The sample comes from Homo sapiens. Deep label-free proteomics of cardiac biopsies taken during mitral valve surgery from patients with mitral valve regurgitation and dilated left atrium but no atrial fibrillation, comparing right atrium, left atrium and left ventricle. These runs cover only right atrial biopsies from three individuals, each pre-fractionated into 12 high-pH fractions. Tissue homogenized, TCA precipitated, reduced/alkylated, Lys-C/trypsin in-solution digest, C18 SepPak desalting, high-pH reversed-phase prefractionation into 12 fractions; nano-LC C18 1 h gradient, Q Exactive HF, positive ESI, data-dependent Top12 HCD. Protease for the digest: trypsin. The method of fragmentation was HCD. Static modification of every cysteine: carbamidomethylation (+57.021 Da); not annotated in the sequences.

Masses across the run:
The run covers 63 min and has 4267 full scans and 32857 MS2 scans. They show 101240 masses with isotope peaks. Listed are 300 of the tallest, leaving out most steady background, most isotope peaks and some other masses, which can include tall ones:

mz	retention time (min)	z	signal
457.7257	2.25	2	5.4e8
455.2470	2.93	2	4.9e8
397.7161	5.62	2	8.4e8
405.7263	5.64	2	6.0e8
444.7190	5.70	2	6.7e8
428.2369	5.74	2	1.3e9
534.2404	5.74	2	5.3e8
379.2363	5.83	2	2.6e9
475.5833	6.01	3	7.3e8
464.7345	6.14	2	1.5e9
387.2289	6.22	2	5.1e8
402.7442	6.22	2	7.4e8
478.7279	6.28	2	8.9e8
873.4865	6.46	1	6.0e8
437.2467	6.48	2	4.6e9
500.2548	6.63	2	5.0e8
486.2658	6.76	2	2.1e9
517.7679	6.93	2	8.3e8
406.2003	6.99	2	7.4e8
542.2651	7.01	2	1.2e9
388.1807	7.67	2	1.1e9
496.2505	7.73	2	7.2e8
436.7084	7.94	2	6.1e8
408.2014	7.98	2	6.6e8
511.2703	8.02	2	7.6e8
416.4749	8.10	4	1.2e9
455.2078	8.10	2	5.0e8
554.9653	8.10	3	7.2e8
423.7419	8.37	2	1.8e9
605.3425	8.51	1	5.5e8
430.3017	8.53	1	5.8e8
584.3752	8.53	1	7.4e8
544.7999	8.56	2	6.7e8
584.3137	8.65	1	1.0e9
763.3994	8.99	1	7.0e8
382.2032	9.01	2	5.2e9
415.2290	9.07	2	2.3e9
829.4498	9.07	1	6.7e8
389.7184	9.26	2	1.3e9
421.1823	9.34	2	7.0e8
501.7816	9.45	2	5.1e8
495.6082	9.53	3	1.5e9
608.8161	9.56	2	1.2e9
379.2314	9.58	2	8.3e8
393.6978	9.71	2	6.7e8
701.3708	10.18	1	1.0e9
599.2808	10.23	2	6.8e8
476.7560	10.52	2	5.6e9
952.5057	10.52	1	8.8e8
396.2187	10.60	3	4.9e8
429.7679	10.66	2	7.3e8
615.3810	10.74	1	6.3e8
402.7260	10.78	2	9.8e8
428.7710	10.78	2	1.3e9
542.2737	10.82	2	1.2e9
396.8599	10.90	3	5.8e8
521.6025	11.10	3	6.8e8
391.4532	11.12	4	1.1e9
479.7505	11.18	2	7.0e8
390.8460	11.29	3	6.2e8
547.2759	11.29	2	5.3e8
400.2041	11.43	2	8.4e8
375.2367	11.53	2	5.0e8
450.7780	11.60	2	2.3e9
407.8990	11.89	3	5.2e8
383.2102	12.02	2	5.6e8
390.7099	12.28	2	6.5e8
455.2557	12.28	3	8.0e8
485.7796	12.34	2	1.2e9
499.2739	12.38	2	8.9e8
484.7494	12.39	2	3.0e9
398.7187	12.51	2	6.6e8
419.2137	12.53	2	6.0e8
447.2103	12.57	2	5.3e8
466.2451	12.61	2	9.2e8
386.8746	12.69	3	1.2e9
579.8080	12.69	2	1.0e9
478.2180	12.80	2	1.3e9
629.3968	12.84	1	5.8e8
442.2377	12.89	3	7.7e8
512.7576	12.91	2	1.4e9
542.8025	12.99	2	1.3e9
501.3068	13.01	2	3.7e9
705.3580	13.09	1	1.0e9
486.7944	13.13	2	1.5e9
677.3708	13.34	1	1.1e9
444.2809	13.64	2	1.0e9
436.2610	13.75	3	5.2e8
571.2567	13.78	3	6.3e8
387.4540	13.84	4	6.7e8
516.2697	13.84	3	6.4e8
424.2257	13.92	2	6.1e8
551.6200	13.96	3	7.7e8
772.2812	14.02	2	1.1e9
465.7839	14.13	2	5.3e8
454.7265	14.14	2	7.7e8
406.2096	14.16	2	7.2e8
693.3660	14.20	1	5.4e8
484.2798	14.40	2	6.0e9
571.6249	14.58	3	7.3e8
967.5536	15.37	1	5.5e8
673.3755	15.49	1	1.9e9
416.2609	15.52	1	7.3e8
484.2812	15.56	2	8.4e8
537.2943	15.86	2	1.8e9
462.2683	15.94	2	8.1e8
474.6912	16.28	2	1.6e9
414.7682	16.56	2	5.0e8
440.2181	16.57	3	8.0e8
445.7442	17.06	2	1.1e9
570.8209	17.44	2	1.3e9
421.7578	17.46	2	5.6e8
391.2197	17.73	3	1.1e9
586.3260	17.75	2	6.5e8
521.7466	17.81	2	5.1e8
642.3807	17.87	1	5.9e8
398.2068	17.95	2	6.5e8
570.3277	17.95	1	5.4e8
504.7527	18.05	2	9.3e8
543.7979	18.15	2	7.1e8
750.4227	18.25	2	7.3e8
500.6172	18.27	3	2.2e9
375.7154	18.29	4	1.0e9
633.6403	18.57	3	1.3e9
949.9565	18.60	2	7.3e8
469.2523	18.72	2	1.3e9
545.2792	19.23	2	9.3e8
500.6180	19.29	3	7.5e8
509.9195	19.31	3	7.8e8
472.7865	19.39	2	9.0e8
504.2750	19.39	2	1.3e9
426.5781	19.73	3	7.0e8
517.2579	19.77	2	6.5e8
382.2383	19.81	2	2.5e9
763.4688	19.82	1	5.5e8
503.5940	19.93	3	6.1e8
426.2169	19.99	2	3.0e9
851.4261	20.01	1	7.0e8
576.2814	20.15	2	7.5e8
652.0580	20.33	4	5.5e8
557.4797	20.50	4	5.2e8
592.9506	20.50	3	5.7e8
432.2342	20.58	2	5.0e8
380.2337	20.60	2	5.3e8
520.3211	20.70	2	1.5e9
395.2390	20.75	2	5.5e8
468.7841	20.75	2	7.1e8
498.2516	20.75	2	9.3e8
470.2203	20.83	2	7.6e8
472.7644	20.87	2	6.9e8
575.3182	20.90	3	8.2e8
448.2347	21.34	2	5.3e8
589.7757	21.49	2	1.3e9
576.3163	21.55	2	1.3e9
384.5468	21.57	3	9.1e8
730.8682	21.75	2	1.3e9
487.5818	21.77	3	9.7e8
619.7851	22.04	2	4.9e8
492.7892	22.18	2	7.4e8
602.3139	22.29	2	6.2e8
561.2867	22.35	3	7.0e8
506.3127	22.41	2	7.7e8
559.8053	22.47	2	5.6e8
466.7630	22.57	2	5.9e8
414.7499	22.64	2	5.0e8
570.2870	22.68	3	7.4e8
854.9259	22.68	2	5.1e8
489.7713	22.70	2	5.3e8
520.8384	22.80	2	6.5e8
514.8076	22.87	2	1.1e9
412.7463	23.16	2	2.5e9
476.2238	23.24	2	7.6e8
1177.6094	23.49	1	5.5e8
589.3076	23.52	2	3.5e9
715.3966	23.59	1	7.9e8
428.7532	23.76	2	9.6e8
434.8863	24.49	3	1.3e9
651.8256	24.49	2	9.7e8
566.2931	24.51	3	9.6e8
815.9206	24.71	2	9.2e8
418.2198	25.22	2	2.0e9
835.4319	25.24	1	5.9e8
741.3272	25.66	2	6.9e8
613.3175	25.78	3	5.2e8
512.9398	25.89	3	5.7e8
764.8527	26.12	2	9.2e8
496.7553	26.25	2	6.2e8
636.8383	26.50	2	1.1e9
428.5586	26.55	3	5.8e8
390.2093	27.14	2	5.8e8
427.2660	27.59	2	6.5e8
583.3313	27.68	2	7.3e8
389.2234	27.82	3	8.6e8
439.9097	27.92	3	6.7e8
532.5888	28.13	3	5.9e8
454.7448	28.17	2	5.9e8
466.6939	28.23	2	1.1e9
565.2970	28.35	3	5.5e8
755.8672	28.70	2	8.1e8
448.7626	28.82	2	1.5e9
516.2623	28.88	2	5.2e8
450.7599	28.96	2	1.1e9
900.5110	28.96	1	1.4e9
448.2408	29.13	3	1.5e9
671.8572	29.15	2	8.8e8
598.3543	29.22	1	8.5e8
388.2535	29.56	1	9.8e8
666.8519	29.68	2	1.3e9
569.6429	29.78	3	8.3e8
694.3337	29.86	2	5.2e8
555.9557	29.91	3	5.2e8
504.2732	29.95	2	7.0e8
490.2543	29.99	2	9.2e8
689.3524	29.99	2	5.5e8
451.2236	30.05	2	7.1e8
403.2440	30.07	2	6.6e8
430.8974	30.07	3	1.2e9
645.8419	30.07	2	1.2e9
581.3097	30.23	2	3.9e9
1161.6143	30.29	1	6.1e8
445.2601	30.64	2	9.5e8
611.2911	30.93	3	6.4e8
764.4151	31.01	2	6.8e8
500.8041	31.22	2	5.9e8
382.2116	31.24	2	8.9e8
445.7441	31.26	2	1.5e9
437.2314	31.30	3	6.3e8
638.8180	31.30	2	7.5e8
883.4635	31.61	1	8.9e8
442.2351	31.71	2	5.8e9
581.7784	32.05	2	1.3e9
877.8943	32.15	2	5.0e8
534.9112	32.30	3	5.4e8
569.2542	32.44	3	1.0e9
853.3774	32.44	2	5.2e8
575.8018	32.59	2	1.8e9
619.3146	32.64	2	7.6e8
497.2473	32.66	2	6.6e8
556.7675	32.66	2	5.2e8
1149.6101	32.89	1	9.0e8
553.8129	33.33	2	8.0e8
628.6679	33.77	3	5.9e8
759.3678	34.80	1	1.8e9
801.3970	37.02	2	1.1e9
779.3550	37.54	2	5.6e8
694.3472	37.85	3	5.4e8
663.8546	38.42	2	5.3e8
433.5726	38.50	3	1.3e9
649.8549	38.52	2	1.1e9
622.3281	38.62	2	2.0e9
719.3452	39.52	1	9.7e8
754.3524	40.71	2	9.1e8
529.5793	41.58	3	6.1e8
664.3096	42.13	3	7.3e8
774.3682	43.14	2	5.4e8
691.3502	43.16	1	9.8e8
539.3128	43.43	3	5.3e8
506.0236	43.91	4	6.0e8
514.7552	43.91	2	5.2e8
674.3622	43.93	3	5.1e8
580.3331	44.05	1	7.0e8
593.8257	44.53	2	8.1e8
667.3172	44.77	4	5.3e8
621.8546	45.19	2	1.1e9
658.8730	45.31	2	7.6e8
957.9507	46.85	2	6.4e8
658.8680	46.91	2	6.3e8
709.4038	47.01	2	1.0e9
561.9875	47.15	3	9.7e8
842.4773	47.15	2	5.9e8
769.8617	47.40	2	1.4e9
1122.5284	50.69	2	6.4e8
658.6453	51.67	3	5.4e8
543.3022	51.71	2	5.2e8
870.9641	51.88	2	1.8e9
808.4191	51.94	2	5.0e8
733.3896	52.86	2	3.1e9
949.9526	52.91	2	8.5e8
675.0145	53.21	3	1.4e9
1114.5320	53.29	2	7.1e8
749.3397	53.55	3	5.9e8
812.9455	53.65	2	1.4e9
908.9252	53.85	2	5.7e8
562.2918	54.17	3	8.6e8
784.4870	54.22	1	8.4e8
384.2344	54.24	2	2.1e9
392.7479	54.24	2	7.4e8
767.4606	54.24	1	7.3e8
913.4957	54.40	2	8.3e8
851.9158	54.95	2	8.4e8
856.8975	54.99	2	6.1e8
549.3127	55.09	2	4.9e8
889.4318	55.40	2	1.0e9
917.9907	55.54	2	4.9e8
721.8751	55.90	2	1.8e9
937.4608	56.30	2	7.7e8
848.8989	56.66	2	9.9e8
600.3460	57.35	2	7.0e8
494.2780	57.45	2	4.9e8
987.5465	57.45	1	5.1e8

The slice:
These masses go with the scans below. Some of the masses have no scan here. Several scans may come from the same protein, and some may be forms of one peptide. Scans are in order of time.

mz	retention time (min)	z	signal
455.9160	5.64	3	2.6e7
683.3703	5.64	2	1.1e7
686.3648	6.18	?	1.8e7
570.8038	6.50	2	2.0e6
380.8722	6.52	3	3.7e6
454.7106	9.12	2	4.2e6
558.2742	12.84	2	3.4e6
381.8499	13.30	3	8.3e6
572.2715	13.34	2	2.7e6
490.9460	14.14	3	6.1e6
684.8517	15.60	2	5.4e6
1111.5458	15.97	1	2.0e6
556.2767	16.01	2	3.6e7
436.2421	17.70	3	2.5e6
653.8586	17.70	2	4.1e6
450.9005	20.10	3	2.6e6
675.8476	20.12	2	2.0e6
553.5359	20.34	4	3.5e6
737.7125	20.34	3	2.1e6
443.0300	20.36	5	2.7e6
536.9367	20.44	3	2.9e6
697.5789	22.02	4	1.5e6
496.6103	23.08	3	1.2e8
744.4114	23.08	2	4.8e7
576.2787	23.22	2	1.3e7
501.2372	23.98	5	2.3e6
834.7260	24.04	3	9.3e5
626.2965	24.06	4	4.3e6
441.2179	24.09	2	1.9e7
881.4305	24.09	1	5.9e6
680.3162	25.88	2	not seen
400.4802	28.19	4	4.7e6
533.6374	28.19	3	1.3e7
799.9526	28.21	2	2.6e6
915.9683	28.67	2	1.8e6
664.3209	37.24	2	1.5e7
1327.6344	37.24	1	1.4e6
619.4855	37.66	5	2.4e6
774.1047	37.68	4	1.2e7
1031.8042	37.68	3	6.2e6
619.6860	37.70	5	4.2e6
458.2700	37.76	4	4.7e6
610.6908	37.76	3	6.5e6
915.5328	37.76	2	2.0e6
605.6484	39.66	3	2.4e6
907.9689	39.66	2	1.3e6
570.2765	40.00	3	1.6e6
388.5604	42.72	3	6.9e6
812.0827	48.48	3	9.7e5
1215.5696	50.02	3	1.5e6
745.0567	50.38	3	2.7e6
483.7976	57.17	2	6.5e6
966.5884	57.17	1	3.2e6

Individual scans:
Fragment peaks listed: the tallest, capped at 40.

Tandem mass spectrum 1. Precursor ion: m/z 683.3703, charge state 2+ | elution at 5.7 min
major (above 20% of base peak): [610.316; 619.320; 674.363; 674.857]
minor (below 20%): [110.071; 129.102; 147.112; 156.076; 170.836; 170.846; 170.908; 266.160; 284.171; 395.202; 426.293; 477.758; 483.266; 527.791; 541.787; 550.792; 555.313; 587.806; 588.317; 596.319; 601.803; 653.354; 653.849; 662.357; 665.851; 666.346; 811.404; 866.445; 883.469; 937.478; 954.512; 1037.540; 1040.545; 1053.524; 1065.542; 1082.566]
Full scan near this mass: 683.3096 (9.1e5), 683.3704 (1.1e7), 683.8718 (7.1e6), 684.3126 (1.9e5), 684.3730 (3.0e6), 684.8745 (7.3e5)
Match: RRLEEQAAQHK - 99%
Peaks accounted for:
147.112: y1 +K
284.171: y2 +H
483.266: y4 +AQ
811.404: y7 +EQA
1053.524: y9 +LE
426.293: b3 +RRL
883.469: b7
954.512: b8 +A
477.758: b8^2
1082.566: b9 +Q
541.787: b9^2
610.316: b10^2 +H
129.102: y1-H2O
266.160: y2-H2O
395.202: y3-NH3
596.319: y10-H2O^2
866.445: b7-NH3
937.478: b8-NH3
1065.542: b9-NH3
601.803: b10-NH3^2
674.363: prec-H2O^2
674.857: prec-NH3^2
110.071: imm. H

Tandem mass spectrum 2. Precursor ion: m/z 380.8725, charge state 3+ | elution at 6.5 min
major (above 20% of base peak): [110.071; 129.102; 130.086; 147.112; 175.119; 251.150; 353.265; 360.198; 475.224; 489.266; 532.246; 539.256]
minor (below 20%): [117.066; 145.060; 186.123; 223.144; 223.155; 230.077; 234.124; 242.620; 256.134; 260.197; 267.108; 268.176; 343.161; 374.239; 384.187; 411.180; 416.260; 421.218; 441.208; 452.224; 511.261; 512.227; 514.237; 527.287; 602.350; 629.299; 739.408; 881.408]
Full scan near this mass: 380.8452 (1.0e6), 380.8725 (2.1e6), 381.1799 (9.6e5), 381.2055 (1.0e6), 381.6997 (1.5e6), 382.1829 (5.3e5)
Match: SGKEHIDNIK - 99%
Peaks accounted for:
147.112: y1 +K
260.197: y2 +I
374.239: y3 +N
489.266: y4 +D
602.350: y5 +I
739.408: y6 +H
527.287: y9^2 +GKE
145.060: b2 +SG
539.256: b5 +KEH
384.187: b7^2 +ID
881.408: b8 +N
441.208: b8^2
129.102: y1-H2O
130.086: y1-NH3
117.066: a2
511.261: a5
343.161: int IDN
452.224: int GKEH
110.071: imm. H

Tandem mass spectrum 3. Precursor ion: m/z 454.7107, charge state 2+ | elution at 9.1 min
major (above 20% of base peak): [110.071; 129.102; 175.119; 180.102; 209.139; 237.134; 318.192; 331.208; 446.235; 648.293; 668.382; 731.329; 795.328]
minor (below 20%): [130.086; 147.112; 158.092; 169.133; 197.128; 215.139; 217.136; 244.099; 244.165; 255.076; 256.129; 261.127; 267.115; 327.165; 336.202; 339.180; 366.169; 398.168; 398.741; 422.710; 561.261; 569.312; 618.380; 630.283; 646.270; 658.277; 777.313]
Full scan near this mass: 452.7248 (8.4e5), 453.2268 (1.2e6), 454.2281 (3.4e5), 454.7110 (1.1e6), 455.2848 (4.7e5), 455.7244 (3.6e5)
Match: IM[Oxidation]SEQER - 98%
Peaks accounted for:
175.119: y1 +R
561.261: y4 +EQE
648.293: y5 +S
795.328: y6 +M[Oxidation]
398.168: y6^2
261.127: b2 +IM[Oxidation]
158.092: y1-NH3
630.283: y5-H2O
731.329: y6-CH4SO
777.313: y6-H2O
366.169: y6-CH4SO^2
197.128: b2-CH4SO
422.710: prec-CH4SO^2

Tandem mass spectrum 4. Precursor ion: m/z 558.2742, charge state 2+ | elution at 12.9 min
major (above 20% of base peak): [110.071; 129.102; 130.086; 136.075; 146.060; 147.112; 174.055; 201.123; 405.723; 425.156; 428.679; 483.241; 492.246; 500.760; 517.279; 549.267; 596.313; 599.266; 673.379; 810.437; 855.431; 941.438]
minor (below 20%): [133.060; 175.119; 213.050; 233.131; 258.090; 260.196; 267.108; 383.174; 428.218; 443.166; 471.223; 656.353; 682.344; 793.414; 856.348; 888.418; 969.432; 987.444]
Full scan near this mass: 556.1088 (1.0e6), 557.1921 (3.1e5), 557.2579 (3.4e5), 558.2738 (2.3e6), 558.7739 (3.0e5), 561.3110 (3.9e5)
Match: DW[Trp->Kynurenin]HRPCLK - 90%
Peaks accounted for:
147.112: y1 +K
260.196: y2 +L
517.279: y4 +PC
673.379: y5 +R
810.437: y6 +H
405.723: y6^2
500.760: y7^2 +W[Trp->Kynurenin]
443.166: b3 +DW[Trp->Kynurenin]H
599.266: b4 +R
856.348: b6 +PC
428.679: b6^2
969.432: b7 +L
129.102: y1-H2O
130.086: y1-NH3
656.353: y5-NH3
793.414: y6-NH3
492.246: y7-NH3^2
425.156: b3-H2O
941.438: a7
549.267: prec-H2O^2
258.090: int PC
110.071: imm. H

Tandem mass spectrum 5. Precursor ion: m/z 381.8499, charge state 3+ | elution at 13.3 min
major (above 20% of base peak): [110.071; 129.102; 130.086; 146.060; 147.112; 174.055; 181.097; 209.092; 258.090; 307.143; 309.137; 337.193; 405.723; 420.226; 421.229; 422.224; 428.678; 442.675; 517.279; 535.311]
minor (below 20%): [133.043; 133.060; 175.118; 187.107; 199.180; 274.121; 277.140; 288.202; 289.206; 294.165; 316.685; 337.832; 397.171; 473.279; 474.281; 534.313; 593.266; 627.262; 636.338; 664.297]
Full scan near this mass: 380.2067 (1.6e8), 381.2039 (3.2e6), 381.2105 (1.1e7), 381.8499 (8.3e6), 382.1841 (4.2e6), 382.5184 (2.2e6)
Against scan 4, the neutral mass is about 27.99 Da heavier. Recurring here: scan 4's y1, y4 and y6^2. Moved by the same mass, divided by the ion's charge: scan 4's b4 to 627.262, b6^2 to 442.675.
Match: DW[Dioxidation]HRPCLK - 90%
Peaks accounted for:
147.112: y1 +K
420.226: y3 +CL
517.279: y4 +P
337.193: y5^2 +R
405.723: y6^2 +H
627.262: b4
442.675: b6^2 +PC
129.102: y1-H2O
130.086: y1-NH3
110.071: imm. H
133.043: imm. C(cam)

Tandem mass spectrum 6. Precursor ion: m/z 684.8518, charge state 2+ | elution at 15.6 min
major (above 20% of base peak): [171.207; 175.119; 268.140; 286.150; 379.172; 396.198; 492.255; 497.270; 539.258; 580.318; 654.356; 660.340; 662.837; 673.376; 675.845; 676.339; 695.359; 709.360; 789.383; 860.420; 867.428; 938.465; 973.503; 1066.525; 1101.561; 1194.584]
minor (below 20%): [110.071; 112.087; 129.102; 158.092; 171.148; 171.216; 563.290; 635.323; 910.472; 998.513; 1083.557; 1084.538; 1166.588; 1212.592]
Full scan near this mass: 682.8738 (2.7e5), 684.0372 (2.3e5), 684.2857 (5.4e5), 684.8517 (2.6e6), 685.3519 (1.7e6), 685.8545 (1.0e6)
Match: [Gln->pyro-Glu]-QRQLAEGTAQQR - 99%
Peaks accounted for:
175.119: y1 +R
660.340: y6
789.383: y7 +E
860.420: y8 +A
973.503: y9 +L
1101.561: y10 +Q
268.140: b2 +[Gln->pyro-Glu]-QR
396.198: b3 +Q
580.318: b5 +LA
709.360: b6 +E
867.428: b8 +GT
938.465: b9 +A
1066.525: b10 +Q
1194.584: b11 +Q
158.092: y1-NH3
286.150: y2-NH3
1083.557: y10-H2O
1084.538: y10-NH3
379.172: b3-NH3
492.255: b4-NH3
563.290: b5-NH3
910.472: a9
1166.588: a11
675.845: prec-H2O^2
676.339: prec-NH3^2
112.087: imm. R-NH3

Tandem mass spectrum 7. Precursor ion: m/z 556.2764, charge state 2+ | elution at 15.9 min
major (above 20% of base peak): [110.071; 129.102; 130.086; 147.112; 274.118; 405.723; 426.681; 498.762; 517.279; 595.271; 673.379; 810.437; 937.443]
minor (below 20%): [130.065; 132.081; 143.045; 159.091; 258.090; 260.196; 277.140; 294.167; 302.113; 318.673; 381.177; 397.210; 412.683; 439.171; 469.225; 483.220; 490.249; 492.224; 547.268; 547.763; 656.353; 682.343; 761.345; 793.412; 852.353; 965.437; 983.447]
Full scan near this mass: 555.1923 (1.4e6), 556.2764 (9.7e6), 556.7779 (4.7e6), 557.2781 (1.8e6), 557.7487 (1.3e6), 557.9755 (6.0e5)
Compared with scan 4, the neutral mass is about 4.00 Da lighter. The peaks in common include scan 4's y1, y2, y4, y5, y6 and y6^2. Shifted by that mass, divided by the ion's charge: that scan's b3 to 439.171, b4 to 595.271, b6 to 852.353, b6^2 to 426.681, b7 to 965.437.
Match: DWHRPCLK - 99%
Peaks accounted for:
147.112: y1 +K
260.196: y2 +L
517.279: y4 +PC
673.379: y5 +R
810.437: y6 +H
405.723: y6^2
498.762: y7^2 +W
302.113: b2 +DW
439.171: b3 +H
595.271: b4 +R
852.353: b6 +PC
426.681: b6^2
965.437: b7 +L
483.220: b7^2
129.102: y1-H2O
130.086: y1-NH3
656.353: y5-NH3
793.412: y6-NH3
397.210: y6-NH3^2
490.249: y7-NH3^2
274.118: a2
937.443: a7
547.268: prec-H2O^2
547.763: prec-NH3^2
258.090: int PC
294.167: int HR
110.071: imm. H
159.091: imm. W

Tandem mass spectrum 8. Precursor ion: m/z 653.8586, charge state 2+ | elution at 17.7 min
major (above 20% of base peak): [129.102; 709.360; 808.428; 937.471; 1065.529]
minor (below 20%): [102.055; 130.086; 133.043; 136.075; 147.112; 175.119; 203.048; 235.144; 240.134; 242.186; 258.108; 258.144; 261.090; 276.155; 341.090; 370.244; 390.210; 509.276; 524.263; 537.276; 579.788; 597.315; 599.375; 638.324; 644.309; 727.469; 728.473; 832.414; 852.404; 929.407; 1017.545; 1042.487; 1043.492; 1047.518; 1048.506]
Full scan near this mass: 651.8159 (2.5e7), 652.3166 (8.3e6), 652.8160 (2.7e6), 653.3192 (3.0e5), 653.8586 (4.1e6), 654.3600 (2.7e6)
Match: LKQEVATFSQR - 99%
Peaks accounted for:
175.119: y1 +R
390.210: y3 +SQ
537.276: y4 +F
638.324: y5 +T
709.360: y6 +A
808.428: y7 +V
937.471: y8 +E
1065.529: y9 +Q
597.315: y10^2 +K
242.186: b2 +LK
370.244: b3 +Q
1047.518: y9-H2O
1048.506: y9-NH3
524.263: y9-H2O^2
258.108: int QE
102.055: imm. E

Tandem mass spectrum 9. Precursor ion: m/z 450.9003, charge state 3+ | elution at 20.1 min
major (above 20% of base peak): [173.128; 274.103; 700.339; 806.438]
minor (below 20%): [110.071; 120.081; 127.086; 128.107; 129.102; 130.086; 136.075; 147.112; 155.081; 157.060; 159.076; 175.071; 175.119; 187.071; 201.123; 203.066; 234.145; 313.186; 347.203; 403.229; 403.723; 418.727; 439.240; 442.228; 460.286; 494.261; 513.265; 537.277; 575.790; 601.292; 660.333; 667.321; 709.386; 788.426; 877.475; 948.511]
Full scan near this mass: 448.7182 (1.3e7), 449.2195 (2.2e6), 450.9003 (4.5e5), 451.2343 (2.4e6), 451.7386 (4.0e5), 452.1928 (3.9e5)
Match: SISN[Deamidated]AAPSKEAFK - 95%
Peaks accounted for:
147.112: y1 +K
494.261: y4 +EAF
709.386: y6 +SK
806.438: y7 +P
403.723: y7^2
877.475: y8 +A
439.240: y8^2
948.511: y9 +A
575.790: y11^2 +SN[Deamidated]
201.123: b2 +SI
129.102: y1-H2O
130.086: y1-NH3
788.426: y7-H2O
173.128: a2
159.076: int N[Deamidated]A-CO
175.071: int SN[Deamidated]-CO
187.071: int N[Deamidated]A
203.066: int SN[Deamidated]
274.103: int SN[Deamidated]A
313.186: int PSK
442.228: int PSKE
513.265: int PSKEA
660.333: int PSKEAF
120.081: imm. F

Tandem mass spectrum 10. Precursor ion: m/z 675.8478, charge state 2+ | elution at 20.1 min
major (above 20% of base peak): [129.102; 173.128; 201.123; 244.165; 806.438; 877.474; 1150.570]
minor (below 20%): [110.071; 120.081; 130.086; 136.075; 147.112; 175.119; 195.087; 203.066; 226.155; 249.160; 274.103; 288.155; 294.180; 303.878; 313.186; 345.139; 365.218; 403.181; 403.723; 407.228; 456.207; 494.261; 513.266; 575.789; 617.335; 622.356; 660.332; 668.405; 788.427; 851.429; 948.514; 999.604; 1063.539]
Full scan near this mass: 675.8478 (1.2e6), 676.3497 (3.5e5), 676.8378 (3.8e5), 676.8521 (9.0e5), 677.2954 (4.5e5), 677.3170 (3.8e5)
The same neutral mass as scan 9, in a different charge state and at about the same time. Shared peaks include that scan's b2, y1, y4, y7, y7^2, y8, y9 and y11^2.
Match: SISN[Deamidated]AAPSKEAFK - 99%
Peaks accounted for:
147.112: y1 +K
294.180: y2 +F
365.218: y3 +A
494.261: y4 +E
622.356: y5 +K
806.438: y7 +PS
403.723: y7^2
877.474: y8 +A
948.514: y9 +A
1063.539: y10 +N[Deamidated]
1150.570: y11 +S
575.789: y11^2
201.123: b2 +SI
288.155: b3 +S
403.181: b4 +N[Deamidated]
129.102: y1-H2O
130.086: y1-NH3
788.427: y7-H2O
456.207: b5-H2O
173.128: a2
203.066: int SN[Deamidated]
274.103: int SN[Deamidated]A
313.186: int PSK
345.139: int SN[Deamidated]AA
513.266: int PSKEA
660.332: int PSKEAF
120.081: imm. F

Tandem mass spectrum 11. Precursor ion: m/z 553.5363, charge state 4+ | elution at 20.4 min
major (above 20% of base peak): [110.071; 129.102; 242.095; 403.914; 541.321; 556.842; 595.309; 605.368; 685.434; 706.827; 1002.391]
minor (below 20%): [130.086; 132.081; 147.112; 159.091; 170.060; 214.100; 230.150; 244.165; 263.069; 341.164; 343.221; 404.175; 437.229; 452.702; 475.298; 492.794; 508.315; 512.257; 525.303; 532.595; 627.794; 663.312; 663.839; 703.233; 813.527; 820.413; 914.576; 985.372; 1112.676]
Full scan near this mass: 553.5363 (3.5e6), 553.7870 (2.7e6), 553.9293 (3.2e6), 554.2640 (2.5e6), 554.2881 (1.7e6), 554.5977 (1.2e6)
Match: WLHSM[Oxidation]TDDPPTTKPLTARK - 99%
Peaks accounted for:
147.112: y1 +K
475.298: y4 +TAR
685.434: y6 +PL
343.221: y6^2
813.527: y7 +K
914.576: y8 +T
508.315: y9^2 +T
1112.676: y10 +P
556.842: y10^2
605.368: y11^2 +P
403.914: y11^3
437.229: b3 +WLH
1002.391: b8
129.102: y1-H2O
130.086: y1-NH3
230.150: int TK
525.303: int PPTTK
110.071: imm. H
159.091: imm. W

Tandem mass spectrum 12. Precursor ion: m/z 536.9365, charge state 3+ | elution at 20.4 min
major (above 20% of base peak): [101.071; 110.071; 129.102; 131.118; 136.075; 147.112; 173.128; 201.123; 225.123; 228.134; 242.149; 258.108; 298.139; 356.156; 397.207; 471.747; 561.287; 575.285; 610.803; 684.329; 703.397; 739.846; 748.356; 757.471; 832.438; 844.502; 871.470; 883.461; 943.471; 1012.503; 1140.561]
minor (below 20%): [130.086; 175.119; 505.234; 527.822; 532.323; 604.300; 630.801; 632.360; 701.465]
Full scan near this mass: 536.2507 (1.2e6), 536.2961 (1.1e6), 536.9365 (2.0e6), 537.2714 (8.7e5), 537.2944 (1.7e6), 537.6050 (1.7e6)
Match: LQALRGEEVQEHAE - 60%; alternatively none of these - 40%
Peaks accounted for:
356.156: y3 +HAE
684.329: y12^2
748.356: y13^2 +Q
242.149: b2 +LQ
739.846: y13-NH3^2
225.123: b2-NH3
101.071: imm. Q
110.071: imm. H

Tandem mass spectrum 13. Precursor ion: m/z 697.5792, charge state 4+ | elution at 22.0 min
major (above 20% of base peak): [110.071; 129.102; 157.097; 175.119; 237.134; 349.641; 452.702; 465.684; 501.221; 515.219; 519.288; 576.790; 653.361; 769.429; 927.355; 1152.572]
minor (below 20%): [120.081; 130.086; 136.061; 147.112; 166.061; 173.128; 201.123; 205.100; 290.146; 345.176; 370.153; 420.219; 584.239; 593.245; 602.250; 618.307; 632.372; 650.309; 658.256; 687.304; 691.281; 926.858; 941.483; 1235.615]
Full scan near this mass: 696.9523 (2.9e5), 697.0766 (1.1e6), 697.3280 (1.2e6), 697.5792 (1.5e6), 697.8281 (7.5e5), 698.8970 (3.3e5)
Match: no confident match

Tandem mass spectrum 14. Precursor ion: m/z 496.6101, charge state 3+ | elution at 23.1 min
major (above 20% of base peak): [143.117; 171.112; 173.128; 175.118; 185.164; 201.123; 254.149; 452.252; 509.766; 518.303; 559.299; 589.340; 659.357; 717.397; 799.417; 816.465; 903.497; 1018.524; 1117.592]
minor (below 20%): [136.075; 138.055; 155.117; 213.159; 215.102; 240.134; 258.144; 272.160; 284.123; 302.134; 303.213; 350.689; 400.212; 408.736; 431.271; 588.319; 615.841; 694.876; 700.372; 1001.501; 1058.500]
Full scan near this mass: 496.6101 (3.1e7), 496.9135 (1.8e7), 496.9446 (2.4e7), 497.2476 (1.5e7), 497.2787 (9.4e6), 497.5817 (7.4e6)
Match: VASIVDSVQASQKR - 99%
Peaks accounted for:
175.118: y1 +R
303.213: y2 +K
431.271: y3 +Q
518.303: y4 +S
589.340: y5 +A
717.397: y6 +Q
816.465: y7 +V
408.736: y7^2
903.497: y8 +S
452.252: y8^2
1018.524: y9 +D
509.766: y9^2
1117.592: y10 +V
559.299: y10^2
615.841: y11^2 +I
659.357: y12^2 +S
694.876: y13^2 +A
171.112: b2 +VA
258.144: b3 +S
700.372: y6-NH3
350.689: y6-NH3^2
1001.501: y9-NH3
240.134: b3-H2O
143.117: a2
173.128: int SI-CO
185.164: int IV-CO
201.123: int SI
213.159: int IV
215.102: int VD
254.149: int ASI-H2O
272.160: int ASI
284.123: int VDS-H2O
302.134: int VDS

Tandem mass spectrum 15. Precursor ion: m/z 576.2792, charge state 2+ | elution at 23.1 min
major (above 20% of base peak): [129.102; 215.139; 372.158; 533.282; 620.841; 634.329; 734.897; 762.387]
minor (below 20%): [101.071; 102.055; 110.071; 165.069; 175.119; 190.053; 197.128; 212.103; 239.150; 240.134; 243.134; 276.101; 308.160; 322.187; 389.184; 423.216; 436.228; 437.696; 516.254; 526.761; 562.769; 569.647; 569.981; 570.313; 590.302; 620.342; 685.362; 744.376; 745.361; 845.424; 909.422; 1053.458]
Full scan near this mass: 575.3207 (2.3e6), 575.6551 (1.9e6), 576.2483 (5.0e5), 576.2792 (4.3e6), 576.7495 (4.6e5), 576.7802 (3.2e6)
Match: ELM[Oxidation]QTPNFR - 99%
Peaks accounted for:
175.119: y1 +R
322.187: y2 +F
436.228: y3 +N
533.282: y4 +P
634.329: y5 +T
762.387: y6 +Q
909.422: y7 +M[Oxidation]
243.134: b2 +EL
516.254: y4-NH3
744.376: y6-H2O
745.361: y6-NH3
845.424: y7-CH4SO
372.158: b3-H2O
102.055: a1
215.139: a2
212.103: int PN
276.101: int M[Oxidation]Q
389.184: int LM[Oxidation]Q
101.071: imm. Q

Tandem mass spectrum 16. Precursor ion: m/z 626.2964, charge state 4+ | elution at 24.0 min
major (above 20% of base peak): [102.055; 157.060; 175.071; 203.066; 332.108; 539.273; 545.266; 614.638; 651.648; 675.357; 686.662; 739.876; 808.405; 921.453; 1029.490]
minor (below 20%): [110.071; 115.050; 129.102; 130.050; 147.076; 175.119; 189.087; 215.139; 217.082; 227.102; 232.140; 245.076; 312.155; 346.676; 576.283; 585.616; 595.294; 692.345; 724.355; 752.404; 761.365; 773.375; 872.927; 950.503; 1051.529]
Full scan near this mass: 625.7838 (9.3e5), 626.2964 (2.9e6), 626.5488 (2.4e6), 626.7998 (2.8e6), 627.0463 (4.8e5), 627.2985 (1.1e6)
Match: SDELSEPEHEAARPVYPPHEGR - 99%
Peaks accounted for:
175.119: y1 +R
232.140: y2 +G
595.294: y5 +PHE
692.345: y6 +P
346.676: y6^2
1051.529: y9 +PVY
675.357: y12^2 +AAR
739.876: y13^2 +E
808.405: y14^2 +H
539.273: y14^3
872.927: y15^2 +E
921.453: y16^2 +P
614.638: y16^3
1029.490: y18^2 +SE
686.662: y18^3
724.355: y19^3 +L
203.066: b2 +SD
332.108: b3 +E
175.071: a2
189.087: int SE-CO
217.082: int SE
227.102: int EP
245.076: int DE
102.055: imm. E
110.071: imm. H

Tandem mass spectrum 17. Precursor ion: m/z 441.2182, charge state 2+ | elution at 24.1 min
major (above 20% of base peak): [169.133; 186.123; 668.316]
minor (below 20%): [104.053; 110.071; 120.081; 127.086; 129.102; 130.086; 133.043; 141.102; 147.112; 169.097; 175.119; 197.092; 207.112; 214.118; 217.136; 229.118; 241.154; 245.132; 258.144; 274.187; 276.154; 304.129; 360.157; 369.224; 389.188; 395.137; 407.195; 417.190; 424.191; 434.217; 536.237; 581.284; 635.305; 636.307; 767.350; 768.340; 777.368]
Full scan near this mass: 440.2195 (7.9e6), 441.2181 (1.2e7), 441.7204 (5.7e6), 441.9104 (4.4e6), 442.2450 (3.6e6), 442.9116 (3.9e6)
Match: NVSFCVR - 99%
Peaks accounted for:
175.119: y1 +R
274.187: y2 +V
434.217: y3 +C
581.284: y4 +F
668.316: y5 +S
214.118: b2 +NV
417.190: y3-NH3
197.092: b2-NH3
186.123: a2
395.137: int SFC
120.081: imm. F
133.043: imm. C(cam)

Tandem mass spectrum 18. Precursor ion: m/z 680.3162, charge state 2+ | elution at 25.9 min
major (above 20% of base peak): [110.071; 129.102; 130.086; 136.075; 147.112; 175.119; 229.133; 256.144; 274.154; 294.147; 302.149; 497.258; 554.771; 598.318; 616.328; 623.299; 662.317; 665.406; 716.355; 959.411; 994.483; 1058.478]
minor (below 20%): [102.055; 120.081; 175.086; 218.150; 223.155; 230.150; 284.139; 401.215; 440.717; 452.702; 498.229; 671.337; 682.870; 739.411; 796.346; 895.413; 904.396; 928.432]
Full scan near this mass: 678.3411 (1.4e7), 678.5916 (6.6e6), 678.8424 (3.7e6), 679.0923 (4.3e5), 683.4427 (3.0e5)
Match: W[Oxidation]VVYTTEM[Oxidation]NGK - 70%; alternatively none of these - 30%
Peaks accounted for:
147.112: y1 +K
796.346: y7
959.411: y8 +Y
1058.478: y9 +V
302.149: b2 +W[Oxidation]V
401.215: b3 +V
895.413: b7
129.102: y1-H2O
130.086: y1-NH3
994.483: y9-CH4SO
284.139: b2-H2O
175.086: a1
274.154: a2
102.055: imm. E
136.075: imm. Y

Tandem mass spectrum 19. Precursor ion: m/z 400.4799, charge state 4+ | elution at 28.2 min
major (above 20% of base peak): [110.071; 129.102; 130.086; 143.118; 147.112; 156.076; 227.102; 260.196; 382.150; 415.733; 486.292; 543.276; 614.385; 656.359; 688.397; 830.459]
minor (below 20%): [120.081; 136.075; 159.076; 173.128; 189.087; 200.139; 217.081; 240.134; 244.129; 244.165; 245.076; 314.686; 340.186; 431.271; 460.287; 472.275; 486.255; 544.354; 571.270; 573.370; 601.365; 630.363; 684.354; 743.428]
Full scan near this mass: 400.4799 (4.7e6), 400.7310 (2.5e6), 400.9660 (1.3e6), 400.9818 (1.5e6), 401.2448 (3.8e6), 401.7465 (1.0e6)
Match: AVKDELLSEKPEIK - 99%
Peaks accounted for:
147.112: y1 +K
260.196: y2 +I
486.292: y4 +PE
614.385: y5 +K
743.428: y6 +E
830.459: y7 +S
415.733: y7^2
472.275: y8^2 +L
543.276: b5
656.359: b6 +L
129.102: y1-H2O
130.086: y1-NH3
143.118: a2
340.186: int PEI
486.255: int KDEL

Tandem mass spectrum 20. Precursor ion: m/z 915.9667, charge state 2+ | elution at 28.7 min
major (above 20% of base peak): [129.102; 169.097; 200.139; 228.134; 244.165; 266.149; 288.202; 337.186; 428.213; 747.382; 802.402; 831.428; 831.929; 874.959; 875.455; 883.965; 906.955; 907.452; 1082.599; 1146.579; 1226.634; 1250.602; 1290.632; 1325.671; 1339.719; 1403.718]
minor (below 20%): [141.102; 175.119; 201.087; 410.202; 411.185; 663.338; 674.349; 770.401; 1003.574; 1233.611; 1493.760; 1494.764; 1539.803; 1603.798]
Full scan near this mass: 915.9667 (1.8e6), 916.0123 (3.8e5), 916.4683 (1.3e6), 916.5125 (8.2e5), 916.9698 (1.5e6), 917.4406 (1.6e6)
Match: QVAELGSPVKM[Oxidation]EEEIR - 90%
Peaks accounted for:
175.119: y1 +R
288.202: y2 +I
1146.579: y9
1233.611: y10 +S
1290.632: y11 +G
1403.718: y12 +L
1603.798: y14 +AE
802.402: y14^2
228.134: b2 +QV
428.213: b4 +AE
1226.634: y11-CH4SO
1339.719: y12-CH4SO
1539.803: y14-CH4SO
770.401: y14-CH4SO^2
410.202: b4-H2O
411.185: b4-NH3
200.139: a2
883.965: prec-CH4SO^2
906.955: prec-H2O^2
907.452: prec-NH3^2

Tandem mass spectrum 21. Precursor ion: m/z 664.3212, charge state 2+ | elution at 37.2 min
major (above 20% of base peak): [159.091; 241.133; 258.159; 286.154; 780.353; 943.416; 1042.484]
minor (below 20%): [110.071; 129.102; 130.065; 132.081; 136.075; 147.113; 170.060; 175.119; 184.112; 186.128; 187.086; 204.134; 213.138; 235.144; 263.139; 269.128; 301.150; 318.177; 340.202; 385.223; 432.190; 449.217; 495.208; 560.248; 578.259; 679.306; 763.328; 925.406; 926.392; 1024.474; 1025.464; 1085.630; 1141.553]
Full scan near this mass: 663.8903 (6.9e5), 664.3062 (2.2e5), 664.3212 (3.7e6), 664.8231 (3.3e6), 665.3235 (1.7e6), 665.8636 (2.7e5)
Match: WVVYTTEMNGK - 99%
Peaks accounted for:
147.113: y1 +K
204.134: y2 +G
318.177: y3 +N
449.217: y4 +M
578.259: y5 +E
679.306: y6 +T
780.353: y7 +T
943.416: y8 +Y
1042.484: y9 +V
1141.553: y10 +V
286.154: b2 +WV
385.223: b3 +V
129.102: y1-H2O
301.150: y3-NH3
432.190: y4-NH3
560.248: y5-H2O
763.328: y7-NH3
925.406: y8-H2O
926.392: y8-NH3
1024.474: y9-H2O
1025.464: y9-NH3
258.159: a2
235.144: int VY-CO
263.139: int VY
495.208: int YTTE
136.075: imm. Y
159.091: imm. W

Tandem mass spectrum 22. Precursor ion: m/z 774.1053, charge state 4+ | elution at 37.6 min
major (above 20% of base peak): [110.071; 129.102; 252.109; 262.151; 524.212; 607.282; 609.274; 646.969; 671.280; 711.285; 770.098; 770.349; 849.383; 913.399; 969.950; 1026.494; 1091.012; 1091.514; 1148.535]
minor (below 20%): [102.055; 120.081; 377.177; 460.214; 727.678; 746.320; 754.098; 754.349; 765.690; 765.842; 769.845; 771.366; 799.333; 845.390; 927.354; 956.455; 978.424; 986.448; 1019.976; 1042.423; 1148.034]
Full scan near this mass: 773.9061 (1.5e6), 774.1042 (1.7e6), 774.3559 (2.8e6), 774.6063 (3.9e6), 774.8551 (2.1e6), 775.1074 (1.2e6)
Match: HNLCGESEKEQIREDILENQFM[Oxidation]DSR - 99%
Peaks accounted for:
262.151: y2 +SR
377.177: y3 +D
524.212: y4 +M[Oxidation]
671.280: y5 +F
799.333: y6 +Q
1042.423: y8 +EN
1019.976: y16^2
1148.535: y18^2 +EK
252.109: b2 +HN
711.285: b6
927.354: b8 +SE
609.274: b15^3
969.950: b16^2 +I
646.969: b16^3
1026.494: b17^2 +L
1091.012: b18^2 +E
727.678: b18^3
1148.034: b19^2 +N
765.690: b19^3
460.214: y4-CH4SO
607.282: y5-CH4SO
849.383: y7-CH4SO
978.424: y8-CH4SO
1091.514: y9-CH4SO
769.845: prec-NH3^4
102.055: imm. E
110.071: imm. H
120.081: imm. F
770.098: prec-NH3^4 13C
770.349: prec-NH3^4 13C2

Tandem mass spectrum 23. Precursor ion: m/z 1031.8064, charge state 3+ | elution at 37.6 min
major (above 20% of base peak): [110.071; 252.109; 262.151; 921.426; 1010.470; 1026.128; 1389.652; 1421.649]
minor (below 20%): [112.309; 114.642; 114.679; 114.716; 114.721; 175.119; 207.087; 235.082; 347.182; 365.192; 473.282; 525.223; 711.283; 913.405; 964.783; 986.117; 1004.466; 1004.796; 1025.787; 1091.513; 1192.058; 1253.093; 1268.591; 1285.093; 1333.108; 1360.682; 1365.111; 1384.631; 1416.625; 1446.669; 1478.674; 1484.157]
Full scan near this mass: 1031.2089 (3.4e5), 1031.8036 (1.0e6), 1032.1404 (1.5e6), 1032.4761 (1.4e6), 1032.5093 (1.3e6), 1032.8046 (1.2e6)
The same neutral mass as scan 22, at another charge and at about the same time. Recurring here: that scan's b2, b6 and y2.
Match: HNLCGESEKEQIREDILENQFM[Oxidation]DSR - 90%
Peaks accounted for:
175.119: y1 +R
262.151: y2 +S
1268.591: y10
1192.058: y19^2
1285.093: y21^2 +GE
1365.111: y22^2 +C
1421.649: y23^2 +L
1478.674: y24^2 +N
986.117: y24^3
252.109: b2 +HN
365.192: b3 +L
525.223: b4 +C
711.283: b6 +GE
913.405: b15^2
1416.625: b23^2
1091.513: y9-CH4SO
1253.093: y21-CH4SO^2
1333.108: y22-CH4SO^2
1389.652: y23-CH4SO^2
1446.669: y24-CH4SO^2
235.082: b2-NH3
347.182: b3-H2O
1010.470: prec-CH4SO^3
1026.128: prec-NH3^3
110.071: imm. H

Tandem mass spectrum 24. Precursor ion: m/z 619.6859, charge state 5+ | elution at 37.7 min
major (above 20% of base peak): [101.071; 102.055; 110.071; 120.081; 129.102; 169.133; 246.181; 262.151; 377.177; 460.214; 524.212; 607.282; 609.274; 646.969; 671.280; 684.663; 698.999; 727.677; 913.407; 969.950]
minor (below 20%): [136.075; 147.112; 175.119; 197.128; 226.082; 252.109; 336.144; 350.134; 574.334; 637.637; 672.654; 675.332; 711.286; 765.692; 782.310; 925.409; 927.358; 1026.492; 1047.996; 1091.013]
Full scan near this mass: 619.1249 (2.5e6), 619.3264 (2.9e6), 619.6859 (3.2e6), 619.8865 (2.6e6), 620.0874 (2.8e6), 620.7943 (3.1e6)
Match: HNLCGESEKEQIREDILENQFM[Oxidation]DSR as its M+1 isotope - 98%
Peaks accounted for:
175.119: y1 +R
262.151: y2 +S
377.177: y3 +D
524.212: y4 +M[Oxidation]
671.280: y5 +F
336.144: y5^2
252.109: b2 +HN
711.286: b6
927.358: b8 +SE
913.407: b15^2
609.274: b15^3
969.950: b16^2 +I
646.969: b16^3
1026.492: b17^2 +L
684.663: b17^3
1091.013: b18^2 +E
727.677: b18^3
765.692: b19^3 +N
460.214: y4-CH4SO
607.282: y5-CH4SO
782.310: y6-NH3
101.071: imm. Q
102.055: imm. E
110.071: imm. H
120.081: imm. F

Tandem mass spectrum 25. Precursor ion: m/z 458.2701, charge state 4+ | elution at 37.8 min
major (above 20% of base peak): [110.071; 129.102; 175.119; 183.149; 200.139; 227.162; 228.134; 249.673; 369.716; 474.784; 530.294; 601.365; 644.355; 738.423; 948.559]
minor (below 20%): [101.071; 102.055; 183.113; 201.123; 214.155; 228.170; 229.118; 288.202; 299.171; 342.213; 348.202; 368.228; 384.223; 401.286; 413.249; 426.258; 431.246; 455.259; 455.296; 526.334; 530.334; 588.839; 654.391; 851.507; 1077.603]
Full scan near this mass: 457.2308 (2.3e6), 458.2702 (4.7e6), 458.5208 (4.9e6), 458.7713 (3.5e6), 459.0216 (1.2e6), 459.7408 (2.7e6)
Match: VKNLAQVEPLHAEILR - 99%
Peaks accounted for:
175.119: y1 +R
288.202: y2 +L
401.286: y3 +I
530.334: y4 +E
601.365: y5 +A
738.423: y6 +H
369.716: y6^2
851.507: y7 +L
426.258: y7^2
948.559: y8 +P
474.784: y8^2
1077.603: y9 +E
588.839: y10^2 +V
228.170: b2 +VK
342.213: b3 +N
455.296: b4 +L
526.334: b5 +A
654.391: b6 +Q
530.294: y9-H2O^2
644.355: y11-NH3^2
368.228: b7-H2O^2
200.139: int NL-CO
201.123: int VE-CO
228.134: int NL
229.118: int VE
299.171: int NLA
348.202: int PLH
101.071: imm. Q
102.055: imm. E
110.071: imm. H

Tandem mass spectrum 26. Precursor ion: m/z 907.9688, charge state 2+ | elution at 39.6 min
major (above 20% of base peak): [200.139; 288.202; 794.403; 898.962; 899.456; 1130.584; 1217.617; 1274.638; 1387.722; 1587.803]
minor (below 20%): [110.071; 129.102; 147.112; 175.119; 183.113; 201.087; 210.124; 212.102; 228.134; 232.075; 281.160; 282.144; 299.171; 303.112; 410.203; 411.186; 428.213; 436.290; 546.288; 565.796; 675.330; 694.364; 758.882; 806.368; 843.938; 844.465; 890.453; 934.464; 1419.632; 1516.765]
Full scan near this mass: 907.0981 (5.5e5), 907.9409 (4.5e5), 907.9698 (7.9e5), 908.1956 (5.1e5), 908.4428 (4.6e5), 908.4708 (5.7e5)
Against scan 20, this peptide measures about 16.00 Da lighter. Recurring here: that scan's b2, b4, y1 and y2. Moved by the same mass: that scan's y9 to 1130.584, y10 to 1217.617, y11 to 1274.638, y12 to 1387.722, y14 to 1587.803.
Match: QVAELGSPVKMEEEIR - 99%
Peaks accounted for:
175.119: y1 +R
288.202: y2 +I
546.288: y4 +EE
675.330: y5 +E
806.368: y6 +M
934.464: y7 +K
1130.584: y9 +PV
565.796: y9^2
1217.617: y10 +S
1274.638: y11 +G
1387.722: y12 +L
694.364: y12^2
1516.765: y13 +E
758.882: y13^2
1587.803: y14 +A
794.403: y14^2
843.938: y15^2 +V
228.134: b2 +QV
299.171: b3 +A
428.213: b4 +E
210.124: b2-H2O
281.160: b3-H2O
282.144: b3-NH3
410.203: b4-H2O
411.186: b4-NH3
200.139: a2
898.962: prec-H2O^2
899.456: prec-NH3^2
201.087: int AE

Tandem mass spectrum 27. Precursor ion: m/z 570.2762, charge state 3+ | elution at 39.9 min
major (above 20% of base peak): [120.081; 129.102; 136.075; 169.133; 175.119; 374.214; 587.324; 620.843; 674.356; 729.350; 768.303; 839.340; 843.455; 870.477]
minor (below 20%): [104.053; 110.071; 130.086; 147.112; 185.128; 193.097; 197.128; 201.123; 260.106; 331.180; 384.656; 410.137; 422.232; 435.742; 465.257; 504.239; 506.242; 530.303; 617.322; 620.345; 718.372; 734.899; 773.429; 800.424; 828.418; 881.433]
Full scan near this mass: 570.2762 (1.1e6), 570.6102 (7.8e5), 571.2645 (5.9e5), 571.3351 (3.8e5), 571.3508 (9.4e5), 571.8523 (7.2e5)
Match: MGAVFM[Oxidation]DAPVSGGVGAAR - 99%
Peaks accounted for:
175.119: y1 +R
374.214: y4 +GAA
530.303: y6 +GV
587.324: y7 +G
674.356: y8 +S
773.429: y9 +V
870.477: y10 +P
435.742: y10^2
260.106: b3 +MGA
506.242: b5 +VF
768.303: b7 +M[Oxidation]D
839.340: b8 +A
169.133: int PV-CO
197.128: int PV
410.137: int FM[Oxidation]D
104.053: imm. M
120.081: imm. F

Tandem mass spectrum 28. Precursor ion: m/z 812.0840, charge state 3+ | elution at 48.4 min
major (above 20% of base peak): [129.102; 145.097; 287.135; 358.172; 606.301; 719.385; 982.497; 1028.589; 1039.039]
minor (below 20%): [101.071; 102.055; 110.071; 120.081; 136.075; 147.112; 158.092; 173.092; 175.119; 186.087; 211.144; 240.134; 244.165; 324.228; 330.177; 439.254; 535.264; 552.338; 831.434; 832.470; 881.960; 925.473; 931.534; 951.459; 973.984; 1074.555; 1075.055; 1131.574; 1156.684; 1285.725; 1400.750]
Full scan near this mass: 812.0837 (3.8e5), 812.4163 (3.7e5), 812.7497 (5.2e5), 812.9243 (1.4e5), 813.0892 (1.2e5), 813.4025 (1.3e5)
Match: TANALNSTNFDEKPVIIASCLR - 99%
Peaks accounted for:
175.119: y1 +R
535.264: y4 +SCL
606.301: y5 +A
719.385: y6 +I
832.470: y7 +I
931.534: y8 +V
1028.589: y9 +P
1156.684: y10 +K
1285.725: y11 +E
1400.750: y12 +D
831.434: y14^2 +NF
881.960: y15^2 +T
925.473: y16^2 +S
982.497: y17^2 +N
1039.039: y18^2 +L
1074.555: y19^2 +A
1131.574: y20^2 +N
173.092: b2 +TA
287.135: b3 +N
358.172: b4 +A
158.092: y1-NH3
973.984: y17-NH3^2
145.097: a2
330.177: a4
186.087: int AN
102.055: imm. E
120.081: imm. F
1075.055: y19^2 13C

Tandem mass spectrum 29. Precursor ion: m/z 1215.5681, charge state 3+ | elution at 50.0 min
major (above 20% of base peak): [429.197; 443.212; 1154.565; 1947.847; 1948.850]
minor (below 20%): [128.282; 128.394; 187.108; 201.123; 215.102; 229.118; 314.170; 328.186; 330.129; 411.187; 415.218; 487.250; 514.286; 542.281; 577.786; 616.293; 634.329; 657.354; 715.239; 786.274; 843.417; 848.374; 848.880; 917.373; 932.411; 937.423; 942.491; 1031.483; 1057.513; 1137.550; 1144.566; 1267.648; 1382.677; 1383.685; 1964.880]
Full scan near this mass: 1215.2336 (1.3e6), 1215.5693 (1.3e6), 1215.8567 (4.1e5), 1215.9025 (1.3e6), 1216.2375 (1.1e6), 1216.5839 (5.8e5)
Match: no reliable match

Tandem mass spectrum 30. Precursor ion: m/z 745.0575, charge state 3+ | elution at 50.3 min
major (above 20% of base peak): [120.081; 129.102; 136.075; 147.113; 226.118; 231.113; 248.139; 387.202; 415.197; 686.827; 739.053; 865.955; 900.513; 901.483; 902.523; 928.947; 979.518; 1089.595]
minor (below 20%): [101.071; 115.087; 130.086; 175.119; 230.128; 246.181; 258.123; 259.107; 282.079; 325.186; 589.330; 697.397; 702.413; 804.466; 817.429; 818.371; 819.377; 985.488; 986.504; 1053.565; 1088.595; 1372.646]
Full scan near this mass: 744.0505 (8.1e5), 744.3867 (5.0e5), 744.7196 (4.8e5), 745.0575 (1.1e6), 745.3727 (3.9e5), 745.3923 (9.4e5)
Match: QFGVAPFTIARNADQEELVK - 90%
Peaks accounted for:
147.113: y1 +K
246.181: y2 +V
817.429: y14^2
865.955: y15^2 +P
979.518: y18^2 +GVA
129.102: y1-H2O
130.086: y1-NH3
258.123: b2-H2O
259.107: b2-NH3
415.197: b4-NH3
928.947: b17-H2O^2
985.488: b18-H2O^2
101.071: a1
248.139: a2
739.053: prec-H2O^3
325.186: int GVAP
120.081: imm. F

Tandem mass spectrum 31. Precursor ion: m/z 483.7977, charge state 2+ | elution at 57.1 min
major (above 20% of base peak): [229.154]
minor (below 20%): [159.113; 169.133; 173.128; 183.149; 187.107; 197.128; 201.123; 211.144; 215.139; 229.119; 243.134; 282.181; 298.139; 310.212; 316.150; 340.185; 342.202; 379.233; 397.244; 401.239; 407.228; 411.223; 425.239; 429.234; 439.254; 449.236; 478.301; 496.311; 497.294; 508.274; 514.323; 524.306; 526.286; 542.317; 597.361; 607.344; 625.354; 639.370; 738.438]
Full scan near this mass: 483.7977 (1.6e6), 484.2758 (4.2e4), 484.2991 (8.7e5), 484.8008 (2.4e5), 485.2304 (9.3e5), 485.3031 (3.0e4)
Match: ISVELPVPI - 99%
Peaks accounted for:
229.154: y2 +PI
201.123: b2 +IS
429.234: b4 +VE
542.317: b5 +L
639.370: b6 +P
738.438: b7 +V
211.144: y2-H2O
310.212: y3-H2O
282.181: b3-H2O
411.223: b4-H2O
524.306: b5-H2O
173.128: a2
401.239: a4
514.323: a5
159.113: int SV-CO
169.133: int PV-CO
187.107: int SV
197.128: int PV
215.139: int EL-CO
229.119: int VE
243.134: int EL
298.139: int SVE-H2O
316.150: int SVE
340.185: int ELP
342.202: int VEL
439.254: int VELP

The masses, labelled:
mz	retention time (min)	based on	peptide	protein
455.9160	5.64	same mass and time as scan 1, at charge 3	RRLEEQAAQHK	PLEC
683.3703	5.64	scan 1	RRLEEQAAQHK	PLEC
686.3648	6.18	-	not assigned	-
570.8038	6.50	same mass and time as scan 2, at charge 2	SGKEHIDNIK	CAVIN4
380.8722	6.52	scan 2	SGKEHIDNIK	CAVIN4
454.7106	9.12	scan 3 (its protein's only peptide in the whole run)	IM[Oxidation]SEQER	CNOT6L (rests on one peptide)
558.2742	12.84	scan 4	DW[Trp->Kynurenin]HRPCLK	CRIP1
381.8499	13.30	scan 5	DW[Dioxidation]HRPCLK	CRIP1
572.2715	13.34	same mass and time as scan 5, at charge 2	DW[Dioxidation]HRPCLK	CRIP1
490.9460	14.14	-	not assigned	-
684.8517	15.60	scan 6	[Gln->pyro-Glu]-QRQLAEGTAQQR	PLEC
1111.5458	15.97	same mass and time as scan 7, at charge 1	DWHRPCLK	CRIP1
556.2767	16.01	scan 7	DWHRPCLK	CRIP1
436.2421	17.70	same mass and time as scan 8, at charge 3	LKQEVATFSQR	ICA1L
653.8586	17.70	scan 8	LKQEVATFSQR	ICA1L
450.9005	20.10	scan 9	SISN[Deamidated]AAPSKEAFK	CAVIN4
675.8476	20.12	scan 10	SISN[Deamidated]AAPSKEAFK	CAVIN4
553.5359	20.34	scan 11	WLHSM[Oxidation]TDDPPTTKPLTARK	NDUFA12
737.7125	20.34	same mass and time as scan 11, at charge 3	WLHSM[Oxidation]TDDPPTTKPLTARK	NDUFA12
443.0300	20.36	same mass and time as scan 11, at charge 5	WLHSM[Oxidation]TDDPPTTKPLTARK	NDUFA12
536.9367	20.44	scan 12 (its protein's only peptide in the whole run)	LQALRGEEVQEHAE (uncertain)	CFAP410, if the peptide is right (rests on one peptide)
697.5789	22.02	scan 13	not assigned	-
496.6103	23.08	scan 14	VASIVDSVQASQKR	CAVIN4
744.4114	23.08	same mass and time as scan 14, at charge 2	VASIVDSVQASQKR	CAVIN4
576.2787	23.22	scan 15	ELM[Oxidation]QTPNFR	GPD1
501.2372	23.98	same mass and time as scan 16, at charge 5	SDELSEPEHEAARPVYPPHEGR	CAVIN4
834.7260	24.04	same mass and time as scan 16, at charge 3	SDELSEPEHEAARPVYPPHEGR	CAVIN4
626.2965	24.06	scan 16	SDELSEPEHEAARPVYPPHEGR	CAVIN4
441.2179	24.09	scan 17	NVSFCVR	ABCA8
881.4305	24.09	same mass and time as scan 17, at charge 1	NVSFCVR	ABCA8
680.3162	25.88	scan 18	W[Oxidation]VVYTTEM[Oxidation]NGK (uncertain)	NDUFA12, if the peptide is right
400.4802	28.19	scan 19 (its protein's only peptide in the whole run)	AVKDELLSEKPEIK	NFIB (rests on one peptide)
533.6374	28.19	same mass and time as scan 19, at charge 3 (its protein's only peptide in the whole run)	AVKDELLSEKPEIK	NFIB (rests on one peptide)
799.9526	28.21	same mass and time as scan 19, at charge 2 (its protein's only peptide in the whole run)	AVKDELLSEKPEIK	NFIB (rests on one peptide)
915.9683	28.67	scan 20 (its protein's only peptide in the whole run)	QVAELGSPVKM[Oxidation]EEEIR	SPON1 (rests on one peptide)
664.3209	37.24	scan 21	WVVYTTEMNGK	NDUFA12
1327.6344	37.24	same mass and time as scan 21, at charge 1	WVVYTTEMNGK	NDUFA12
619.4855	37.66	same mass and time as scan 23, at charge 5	HNLCGESEKEQIREDILENQFM[Oxidation]DSR	GSTM2
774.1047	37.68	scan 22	HNLCGESEKEQIREDILENQFM[Oxidation]DSR	GSTM2
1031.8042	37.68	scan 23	HNLCGESEKEQIREDILENQFM[Oxidation]DSR	GSTM2
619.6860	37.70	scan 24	HNLCGESEKEQIREDILENQFM[Oxidation]DSR as its M+1 isotope	GSTM2
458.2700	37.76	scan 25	VKNLAQVEPLHAEILR	ABCA8
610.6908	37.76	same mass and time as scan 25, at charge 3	VKNLAQVEPLHAEILR	ABCA8
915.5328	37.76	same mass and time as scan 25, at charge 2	VKNLAQVEPLHAEILR	ABCA8
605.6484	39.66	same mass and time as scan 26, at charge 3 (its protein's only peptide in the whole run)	QVAELGSPVKMEEEIR	SPON1 (rests on one peptide)
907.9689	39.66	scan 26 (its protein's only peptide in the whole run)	QVAELGSPVKMEEEIR	SPON1 (rests on one peptide)
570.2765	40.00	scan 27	MGAVFM[Oxidation]DAPVSGGVGAAR	HIBADH
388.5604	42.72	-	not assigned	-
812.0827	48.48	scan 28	TANALNSTNFDEKPVIIASCLR	ABCA8
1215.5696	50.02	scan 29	not assigned	-
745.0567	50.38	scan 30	QFGVAPFTIARNADQEELVK	COL6A3
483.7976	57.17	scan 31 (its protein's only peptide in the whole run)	ISVELPVPI	IGSF1 (rests on one peptide)
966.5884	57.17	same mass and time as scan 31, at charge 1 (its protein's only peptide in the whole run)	ISVELPVPI	IGSF1 (rests on one peptide)

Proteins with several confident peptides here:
- Scans 1 and 6: 2 peptides of Plectin (PLEC, Q15149). These scans cover residues 1834-1845 and 2015-2025 of its 4684 residues.
- Scans 2, 9, 10, 14 and 16: 4 peptides of Caveolae-associated protein 4 (CAVIN4, Q5BKX8). These scans cover residues 40-53, 190-199, 258-270 and 311-332 of its 364 residues.
- Scans 11 and 21: 2 peptides of NADH dehydrogenase [ubiquinone] 1 alpha subcomplex subunit 12 (NDUFA12, Q9UI09). These scans cover residues 61-71 and 89-107 of its 145 residues. Scan 18 may belong here too.
- Scans 17, 25 and 28: 3 peptides of ABC-type organic anion transporter ABCA8 (ABCA8, O94911). These scans cover residues 1265-1286, 1308-1314 and 1519-1534 of its 1621 residues.